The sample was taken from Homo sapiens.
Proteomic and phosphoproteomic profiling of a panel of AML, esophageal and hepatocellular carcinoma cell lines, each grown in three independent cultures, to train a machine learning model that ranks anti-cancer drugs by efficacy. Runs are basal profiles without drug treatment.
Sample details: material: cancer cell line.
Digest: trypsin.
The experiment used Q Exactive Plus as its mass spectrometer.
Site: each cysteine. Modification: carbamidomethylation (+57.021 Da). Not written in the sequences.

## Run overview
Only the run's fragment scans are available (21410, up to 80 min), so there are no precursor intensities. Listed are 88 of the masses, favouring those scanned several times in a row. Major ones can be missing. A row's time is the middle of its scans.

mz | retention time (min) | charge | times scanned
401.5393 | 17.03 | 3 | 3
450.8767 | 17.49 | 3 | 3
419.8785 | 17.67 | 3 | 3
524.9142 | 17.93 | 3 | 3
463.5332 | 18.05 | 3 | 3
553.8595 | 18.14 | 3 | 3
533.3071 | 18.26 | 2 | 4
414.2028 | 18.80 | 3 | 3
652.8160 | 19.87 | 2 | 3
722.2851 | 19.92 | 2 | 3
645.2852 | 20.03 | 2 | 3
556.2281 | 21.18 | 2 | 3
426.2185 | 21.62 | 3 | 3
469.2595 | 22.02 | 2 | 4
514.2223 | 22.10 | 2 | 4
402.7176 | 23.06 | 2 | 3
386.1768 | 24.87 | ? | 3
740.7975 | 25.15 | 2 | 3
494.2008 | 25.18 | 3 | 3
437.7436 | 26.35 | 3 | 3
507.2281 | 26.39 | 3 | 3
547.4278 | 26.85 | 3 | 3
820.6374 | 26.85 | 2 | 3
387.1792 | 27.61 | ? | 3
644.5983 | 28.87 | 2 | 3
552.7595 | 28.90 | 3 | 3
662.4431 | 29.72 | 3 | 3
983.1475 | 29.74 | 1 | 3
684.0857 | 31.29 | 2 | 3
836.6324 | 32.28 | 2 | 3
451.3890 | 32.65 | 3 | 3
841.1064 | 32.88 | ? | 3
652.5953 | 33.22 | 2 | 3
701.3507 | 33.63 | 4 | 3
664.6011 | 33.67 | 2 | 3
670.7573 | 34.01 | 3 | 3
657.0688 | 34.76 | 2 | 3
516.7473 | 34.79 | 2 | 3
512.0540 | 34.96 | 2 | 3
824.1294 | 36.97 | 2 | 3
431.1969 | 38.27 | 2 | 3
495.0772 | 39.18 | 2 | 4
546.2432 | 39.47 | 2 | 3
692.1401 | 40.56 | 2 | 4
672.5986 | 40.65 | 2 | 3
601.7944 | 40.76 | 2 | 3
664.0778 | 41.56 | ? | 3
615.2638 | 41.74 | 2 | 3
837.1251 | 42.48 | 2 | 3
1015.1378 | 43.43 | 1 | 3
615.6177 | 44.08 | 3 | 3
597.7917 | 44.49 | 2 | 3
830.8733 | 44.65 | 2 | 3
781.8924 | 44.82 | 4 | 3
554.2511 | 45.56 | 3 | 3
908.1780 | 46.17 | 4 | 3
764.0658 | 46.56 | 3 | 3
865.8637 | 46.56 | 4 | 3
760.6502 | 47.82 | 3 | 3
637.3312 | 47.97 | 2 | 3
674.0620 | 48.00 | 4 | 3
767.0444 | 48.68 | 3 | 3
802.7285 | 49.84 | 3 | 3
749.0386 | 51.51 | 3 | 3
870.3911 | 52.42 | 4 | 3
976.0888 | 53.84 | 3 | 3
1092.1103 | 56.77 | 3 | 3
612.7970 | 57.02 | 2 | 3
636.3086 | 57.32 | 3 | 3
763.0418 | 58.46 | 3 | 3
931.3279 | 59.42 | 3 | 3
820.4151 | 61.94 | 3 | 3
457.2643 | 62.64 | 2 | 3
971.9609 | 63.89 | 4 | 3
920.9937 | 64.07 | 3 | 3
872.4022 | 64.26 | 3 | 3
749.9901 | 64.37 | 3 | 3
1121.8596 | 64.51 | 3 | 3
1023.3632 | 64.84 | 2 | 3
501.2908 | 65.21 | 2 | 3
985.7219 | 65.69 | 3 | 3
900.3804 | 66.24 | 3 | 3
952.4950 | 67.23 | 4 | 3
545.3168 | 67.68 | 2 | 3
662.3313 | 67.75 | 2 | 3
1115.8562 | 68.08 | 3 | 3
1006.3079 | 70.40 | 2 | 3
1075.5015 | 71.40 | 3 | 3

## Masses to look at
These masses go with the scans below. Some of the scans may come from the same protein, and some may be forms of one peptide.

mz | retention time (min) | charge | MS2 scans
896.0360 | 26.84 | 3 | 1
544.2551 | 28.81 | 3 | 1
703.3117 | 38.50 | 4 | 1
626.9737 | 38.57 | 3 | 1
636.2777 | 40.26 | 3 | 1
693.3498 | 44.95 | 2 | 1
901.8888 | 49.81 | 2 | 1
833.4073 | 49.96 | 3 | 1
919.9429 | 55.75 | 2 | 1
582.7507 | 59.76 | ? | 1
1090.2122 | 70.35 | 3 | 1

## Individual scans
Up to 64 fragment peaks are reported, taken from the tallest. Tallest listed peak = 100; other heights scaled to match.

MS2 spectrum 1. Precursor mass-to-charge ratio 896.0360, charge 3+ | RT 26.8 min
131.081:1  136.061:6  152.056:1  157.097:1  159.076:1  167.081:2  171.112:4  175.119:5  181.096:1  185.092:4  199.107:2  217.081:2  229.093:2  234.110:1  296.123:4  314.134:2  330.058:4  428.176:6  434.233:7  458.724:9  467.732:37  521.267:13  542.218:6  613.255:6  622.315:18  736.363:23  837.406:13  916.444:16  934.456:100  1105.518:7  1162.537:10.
Assignments: y1 at 175.119; y4 at 434.233; y5 at 521.267; y6 at 622.315; y7 at 736.363; y8 at 837.406; y9 at 934.456; y9++ at 467.732; y11 at 1105.518; y12 at 1162.537; b2 at 159.076; y9-H2O at 916.444; y9-H2O++ at 458.724; a2 at 131.081; int SP-CO at 157.097; int SP-H2O at 167.081; int PT-CO at 171.112; int PT-H2O at 181.096; int SP at 185.092; int PT at 199.107; int SE at 217.081; int NN at 229.093; int PSE-H2O at 296.123; int PSE at 314.134; int PSEN at 428.176; int PSENN at 542.218; int PSENNA at 613.255
Plausible peptides:
1. ASPSENNAGGGS(+79.97)PSSGSGGNPTNTSGTTR | weak, 45%
2. ASPS(+79.97)ENNAGGGSPSSGSGGNPTNTSGTTR | very weak, 10%
3. ASPSENNAGGGSPSS(+79.97)GSGGNPTNTSGTTR | very weak, 10%
4. ASPSENNAGGGSPS(+79.97)SGSGGNPTNTSGTTR | very weak, 10%
5. anything else | very weak, 25%
Positional isomers that this scan does not fully resolve.
Source protein: SNF-related serine/threonine-protein kinase (SNRK, Q9NRH2), if the peptide is right

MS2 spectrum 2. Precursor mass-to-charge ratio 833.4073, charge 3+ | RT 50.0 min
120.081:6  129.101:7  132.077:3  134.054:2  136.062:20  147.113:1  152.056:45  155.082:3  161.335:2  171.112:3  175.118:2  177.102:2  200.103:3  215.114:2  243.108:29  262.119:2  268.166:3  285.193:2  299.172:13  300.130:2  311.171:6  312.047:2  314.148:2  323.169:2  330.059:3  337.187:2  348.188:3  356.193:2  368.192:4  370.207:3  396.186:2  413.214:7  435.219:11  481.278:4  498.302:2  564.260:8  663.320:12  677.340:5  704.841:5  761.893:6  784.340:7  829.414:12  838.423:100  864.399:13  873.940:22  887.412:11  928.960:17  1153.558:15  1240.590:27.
Assignments: y1 at 147.113; y4 at 348.188; y5 at 435.219; y6 at 564.260; y7 at 677.340; y12 at 1153.558; y13 at 1240.590; y18++ at 887.412; b3 at 243.108; b4 at 356.193; b5 at 413.214; y1-H2O at 129.101; y15-H3PO4++ at 704.841; y18-H3PO4++ at 838.423; y19-H3PO4++ at 873.940; b5-NH3 at 396.186; a3 at 215.114; int PG at 155.082; int IG at 171.112; int QA at 200.103; int PGL at 268.166; int GQI at 299.172; int GLQA at 370.207
Plausible peptides:
1. GGQIGLQAPGLS(+79.97)VSGPQGHLESGSGK | strong, 95%
Source protein: Neuroblast differentiation-associated protein AHNAK (AHNAK, Q09666)

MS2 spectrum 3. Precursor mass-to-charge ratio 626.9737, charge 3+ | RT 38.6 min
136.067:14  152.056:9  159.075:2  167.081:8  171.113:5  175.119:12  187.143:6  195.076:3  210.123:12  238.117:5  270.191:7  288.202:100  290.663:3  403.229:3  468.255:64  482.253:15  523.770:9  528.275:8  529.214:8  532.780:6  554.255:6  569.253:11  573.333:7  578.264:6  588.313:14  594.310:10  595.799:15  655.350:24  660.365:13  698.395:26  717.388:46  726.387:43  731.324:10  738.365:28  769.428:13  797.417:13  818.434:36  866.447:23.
Assignments: y1 at 175.119; y2 at 288.202; y3 at 403.229; y5 at 573.333; y6 at 660.365; y7 at 717.388; y8 at 818.434; b2 at 270.191; b7 at 655.350; b8 at 726.387; b9 at 797.417; y11-H3PO4++ at 528.275; b6-H2O++ at 290.663; b10-H3PO4 at 866.447; b11-H3PO4++ at 482.253; b12-H3PO4++ at 532.780; a8 at 698.395; a9 at 769.428; p-H3PO4+++ at 594.310; int TG at 159.075; int AV at 171.113
Plausible peptides:
1. RLPSGSGAAS(+79.97)PTGSAVDIR | very strong, 99%
Source protein: Neuroblast differentiation-associated protein AHNAK (AHNAK, Q09666)

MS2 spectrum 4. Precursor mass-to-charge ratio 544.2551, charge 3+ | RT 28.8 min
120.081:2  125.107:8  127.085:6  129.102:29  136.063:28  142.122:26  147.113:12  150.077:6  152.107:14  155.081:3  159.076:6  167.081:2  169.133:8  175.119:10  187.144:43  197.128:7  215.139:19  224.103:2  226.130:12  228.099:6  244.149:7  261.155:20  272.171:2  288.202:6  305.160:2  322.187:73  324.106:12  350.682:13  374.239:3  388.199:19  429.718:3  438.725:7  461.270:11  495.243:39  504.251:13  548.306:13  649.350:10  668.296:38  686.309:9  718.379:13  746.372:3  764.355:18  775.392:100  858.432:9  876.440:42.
Assignments: none
Plausible peptides: no peptide assigned

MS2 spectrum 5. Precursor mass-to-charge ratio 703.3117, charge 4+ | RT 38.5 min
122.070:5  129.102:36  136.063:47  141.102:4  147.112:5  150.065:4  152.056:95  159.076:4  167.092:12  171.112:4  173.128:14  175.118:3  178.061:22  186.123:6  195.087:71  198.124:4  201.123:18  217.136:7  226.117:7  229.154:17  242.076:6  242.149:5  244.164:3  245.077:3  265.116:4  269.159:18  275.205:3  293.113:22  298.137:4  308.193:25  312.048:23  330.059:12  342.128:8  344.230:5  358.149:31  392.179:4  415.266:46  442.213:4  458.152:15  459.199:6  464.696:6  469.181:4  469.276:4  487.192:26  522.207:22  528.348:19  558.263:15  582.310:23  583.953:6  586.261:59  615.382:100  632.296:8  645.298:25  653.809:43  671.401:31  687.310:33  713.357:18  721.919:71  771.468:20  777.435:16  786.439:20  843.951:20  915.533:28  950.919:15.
Assignments: y1 at 147.112; y2 at 275.205; y6 at 713.357; b2 at 195.087; b3 at 358.149; b4 at 487.192; b5 at 586.261; b6 at 687.310; y1-H2O at 129.102; y3-H3PO4 at 344.230; y4-H3PO4 at 415.266; y5-H3PO4 at 528.348; y6-H3PO4 at 615.382; y6-H3PO4++ at 308.193; y8-H3PO4 at 771.468; y14-H3PO4++ at 671.401; y15-H3PO4++ at 721.919; y16-H3PO4++ at 786.439; y17-H3PO4++ at 843.951; b4-H2O at 469.181; b9-H3PO4++ at 464.696; b10-H3PO4++ at 522.207; b19-H3PO4++ at 950.919; a2 at 167.092; a4 at 459.199; a5 at 558.263; int TG at 159.076; int VT-CO at 173.128; int GK at 186.123; int VT at 201.123; int LQ at 242.149; int DE at 245.077; int YE-CO at 265.116; int YE at 293.113; int YEV at 392.179
Plausible peptides:
1. GHYEVTGS(+79.97)DDETGKLQGSGVSLAS(+79.97)KK | strong, 95%
Source protein: Neuroblast differentiation-associated protein AHNAK (AHNAK, Q09666)

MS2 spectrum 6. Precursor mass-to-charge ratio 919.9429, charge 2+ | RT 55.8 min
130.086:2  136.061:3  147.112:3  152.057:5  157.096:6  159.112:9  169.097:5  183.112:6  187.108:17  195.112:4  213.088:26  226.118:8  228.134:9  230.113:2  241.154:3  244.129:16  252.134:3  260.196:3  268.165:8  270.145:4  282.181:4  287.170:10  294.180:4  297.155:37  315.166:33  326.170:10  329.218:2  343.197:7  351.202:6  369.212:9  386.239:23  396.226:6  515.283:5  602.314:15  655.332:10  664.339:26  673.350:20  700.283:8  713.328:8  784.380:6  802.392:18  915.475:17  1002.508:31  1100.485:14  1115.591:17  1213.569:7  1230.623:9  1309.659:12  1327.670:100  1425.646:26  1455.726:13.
Assignments: y1 at 147.112; y2 at 260.196; y6 at 700.283; y10 at 1100.485; y11 at 1213.569; y13 at 1425.646; y13++ at 713.328; b2 at 187.108; b4 at 343.197; y1-NH3 at 130.086; y3-H3PO4 at 329.218; y4-H3PO4 at 386.239; y5-H3PO4 at 515.283; y6-H3PO4 at 602.314; y7-H3PO4 at 673.350; y8-H3PO4 at 802.392; y9-H3PO4 at 915.475; y10-H3PO4 at 1002.508; y11-H3PO4 at 1115.591; y12-H3PO4 at 1230.623; y13-H3PO4 at 1327.670; y13-H3PO4++ at 664.339; y15-H3PO4 at 1455.726; b2-H2O at 169.097; b3-H2O at 268.165; b5-H2O at 396.226; a2 at 159.112; int VG at 157.096; int PD at 213.088; int GAP at 226.118; int VGA at 228.134; int SVG at 244.129; int SVGA at 315.166; int PDL at 326.170; int PDLSLE at 655.332
Plausible peptides:
1. VSVGAPDLSLEASEGS(+79.97)IK | strong, 95%
Source protein: Neuroblast differentiation-associated protein AHNAK (AHNAK, Q09666)

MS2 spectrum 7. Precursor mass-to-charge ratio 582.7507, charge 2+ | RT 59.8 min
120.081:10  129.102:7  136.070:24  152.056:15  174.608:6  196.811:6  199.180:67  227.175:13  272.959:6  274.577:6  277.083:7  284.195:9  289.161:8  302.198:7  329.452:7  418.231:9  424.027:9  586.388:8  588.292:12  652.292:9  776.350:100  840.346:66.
Assignments: y2 at 289.161; b2 at 227.175; b3 at 284.195; y5-H3PO4 at 652.292; y7-H3PO4 at 840.346; a2 at 199.180; imm F at 120.081
Plausible peptides:
1. LLGMS(+79.97)FM(+15.99)NR | strong, 90%
2. LLGM(+15.99)S(+79.97)FMNR | very weak, 5%
Positional isomers that this scan does not fully resolve.
Source protein: Leucyl-cystinyl aminopeptidase (LNPEP, Q9UIQ6)

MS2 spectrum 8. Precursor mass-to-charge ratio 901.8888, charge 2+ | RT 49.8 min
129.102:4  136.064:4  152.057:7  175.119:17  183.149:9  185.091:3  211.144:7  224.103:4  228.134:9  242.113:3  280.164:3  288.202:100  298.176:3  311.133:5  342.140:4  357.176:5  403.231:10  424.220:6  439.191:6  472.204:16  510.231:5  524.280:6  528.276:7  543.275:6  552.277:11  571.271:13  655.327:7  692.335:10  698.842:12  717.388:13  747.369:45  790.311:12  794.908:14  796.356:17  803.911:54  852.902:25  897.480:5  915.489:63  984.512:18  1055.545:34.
Compared with scan 3, the neutral mass is about 76.14 Da lighter. The peaks in common include scan 3's y1, y2, y3 and y7.
Assignments: y1 at 175.119; y2 at 288.202; y3 at 403.231; y7 at 717.388; y9 at 915.489; b2 at 211.144; b3 at 298.176; y9-H2O at 897.480; y10-H3PO4 at 984.512; y11-H3PO4 at 1055.545; y11-H3PO4++ at 528.276; y17-H3PO4++ at 796.356; b3-H2O at 280.164; b5-H3PO4 at 424.220; b7-H3PO4 at 552.277; b9-H3PO4 at 790.311; a2 at 183.149; p-H3PO4++ at 852.902; int PS at 185.091; int PSG-H2O at 224.103; int PSG at 242.113
Plausible peptides:
1. LPSGS(+79.97)GAAS(+79.97)PTGSAVDIR | strong, 85%
2. LPS(+79.97)GSGAAS(+79.97)PTGSAVDIR | very weak, 15%
Positional isomers that this scan does not fully resolve.
Source protein: Neuroblast differentiation-associated protein AHNAK (AHNAK, Q09666)

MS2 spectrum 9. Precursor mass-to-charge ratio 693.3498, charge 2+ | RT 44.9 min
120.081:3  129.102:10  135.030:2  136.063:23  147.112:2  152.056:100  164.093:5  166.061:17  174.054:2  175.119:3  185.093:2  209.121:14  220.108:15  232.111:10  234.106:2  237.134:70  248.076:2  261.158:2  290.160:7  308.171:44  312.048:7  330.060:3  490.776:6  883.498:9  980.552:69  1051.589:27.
Assignments: y1 at 147.112; y3 at 261.158; b2 at 237.134; b3 at 308.171; y1-H2O at 129.102; y10-H3PO4 at 883.498; y11-H3PO4 at 980.552; y11-H3PO4++ at 490.776; y12-H3PO4 at 1051.589; b3-H2O at 290.160
Plausible peptides:
1. VHAPGLNLS(+79.97)GVGGK | strong, 90%
Source protein: Neuroblast differentiation-associated protein AHNAK (AHNAK, Q09666)

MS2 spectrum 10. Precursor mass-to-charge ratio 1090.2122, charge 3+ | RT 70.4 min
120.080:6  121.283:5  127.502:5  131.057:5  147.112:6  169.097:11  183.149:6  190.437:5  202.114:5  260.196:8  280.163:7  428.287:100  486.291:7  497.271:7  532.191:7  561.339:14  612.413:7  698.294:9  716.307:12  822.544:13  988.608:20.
Assignments: y1 at 147.112; y2 at 260.196; y4 at 428.287; y6 at 612.413; y8 at 822.544; b5 at 532.191; b7 at 716.307; y10-H3PO4 at 988.608; b7-H2O at 698.294; int AP at 169.097; int PLSQA at 497.271
Plausible peptides:
1. SEAEDLAEPLSSTEGVAPLSQAPS(+79.97)PLAIPAIK | strong, 85%
2. anything else | very weak, 15%
Source protein: Nuclear factor related to kappa-B-binding protein (NFRKB, Q6P4R8)

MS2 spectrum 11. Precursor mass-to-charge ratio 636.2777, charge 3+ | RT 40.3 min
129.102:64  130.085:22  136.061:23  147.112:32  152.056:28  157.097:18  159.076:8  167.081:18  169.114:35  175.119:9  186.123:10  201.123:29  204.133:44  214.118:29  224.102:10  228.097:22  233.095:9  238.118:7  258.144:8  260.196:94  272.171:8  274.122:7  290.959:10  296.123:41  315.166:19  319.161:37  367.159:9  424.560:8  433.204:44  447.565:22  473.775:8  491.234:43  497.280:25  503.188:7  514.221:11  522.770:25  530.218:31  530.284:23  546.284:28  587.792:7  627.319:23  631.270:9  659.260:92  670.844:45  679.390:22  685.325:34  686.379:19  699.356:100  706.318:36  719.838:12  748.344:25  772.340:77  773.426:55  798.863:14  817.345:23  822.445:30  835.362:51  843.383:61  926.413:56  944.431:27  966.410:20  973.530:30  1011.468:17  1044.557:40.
Assignments: y1 at 147.112; y2 at 260.196; b3 at 214.118; b4 at 315.166; y1-H2O at 129.102; y1-NH3 at 130.085; y7-H3PO4 at 686.379; y8-H3PO4 at 773.426; y10-H3PO4 at 973.530; y11-H3PO4 at 1044.557; a3 at 186.123
Plausible peptides:
1. GGVTGS(+79.97)PEASISGS(+79.97)KGDLK | moderate, 70%
2. GGVTGS(+79.97)PEASIS(+79.97)GSKGDLK | very weak, 15%
3. anything else | very weak, 15%
Positional isomers that this scan does not fully resolve.
Source protein: Neuroblast differentiation-associated protein AHNAK (AHNAK, Q09666)
Likely also present: EREDEIATMECINNGK [z=3] - y2 at 204.133; b4 at 530.218; b5 at 659.260; b7 at 843.383; b8 at 944.431

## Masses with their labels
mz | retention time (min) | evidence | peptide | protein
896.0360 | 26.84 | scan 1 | ASPSENNAGGGS(+79.97)PSSGSGGNPTNTSGTTR (only a guess) | SNRK, if the peptide is right
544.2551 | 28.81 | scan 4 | unknown | -
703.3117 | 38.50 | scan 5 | GHYEVTGS(+79.97)DDETGKLQGSGVSLAS(+79.97)KK | AHNAK
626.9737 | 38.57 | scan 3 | RLPSGSGAAS(+79.97)PTGSAVDIR | AHNAK
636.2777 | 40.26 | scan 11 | GGVTGS(+79.97)PEASISGS(+79.97)KGDLK (site uncertain) | AHNAK
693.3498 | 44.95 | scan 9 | VHAPGLNLS(+79.97)GVGGK | AHNAK
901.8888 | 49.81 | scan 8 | LPSGS(+79.97)GAAS(+79.97)PTGSAVDIR (site uncertain) | AHNAK
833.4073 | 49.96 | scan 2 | GGQIGLQAPGLS(+79.97)VSGPQGHLESGSGK | AHNAK
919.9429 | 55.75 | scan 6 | VSVGAPDLSLEASEGS(+79.97)IK | AHNAK
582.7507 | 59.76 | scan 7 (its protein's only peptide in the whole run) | LLGMS(+79.97)FM(+15.99)NR (site uncertain) | LNPEP (rests on one peptide)
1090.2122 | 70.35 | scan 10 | SEAEDLAEPLSSTEGVAPLSQAPS(+79.97)PLAIPAIK | NFRKB

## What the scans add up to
- Scans 2, 3, 5, 6, 8, 9 and 11: 7 peptides of Neuroblast differentiation-associated protein AHNAK (AHNAK, Q09666). These scans cover residues 207-225, 5324-5337, 5385-5402, 5630-5655, 5726-5744 and 5834-5859 of its 5890 residues.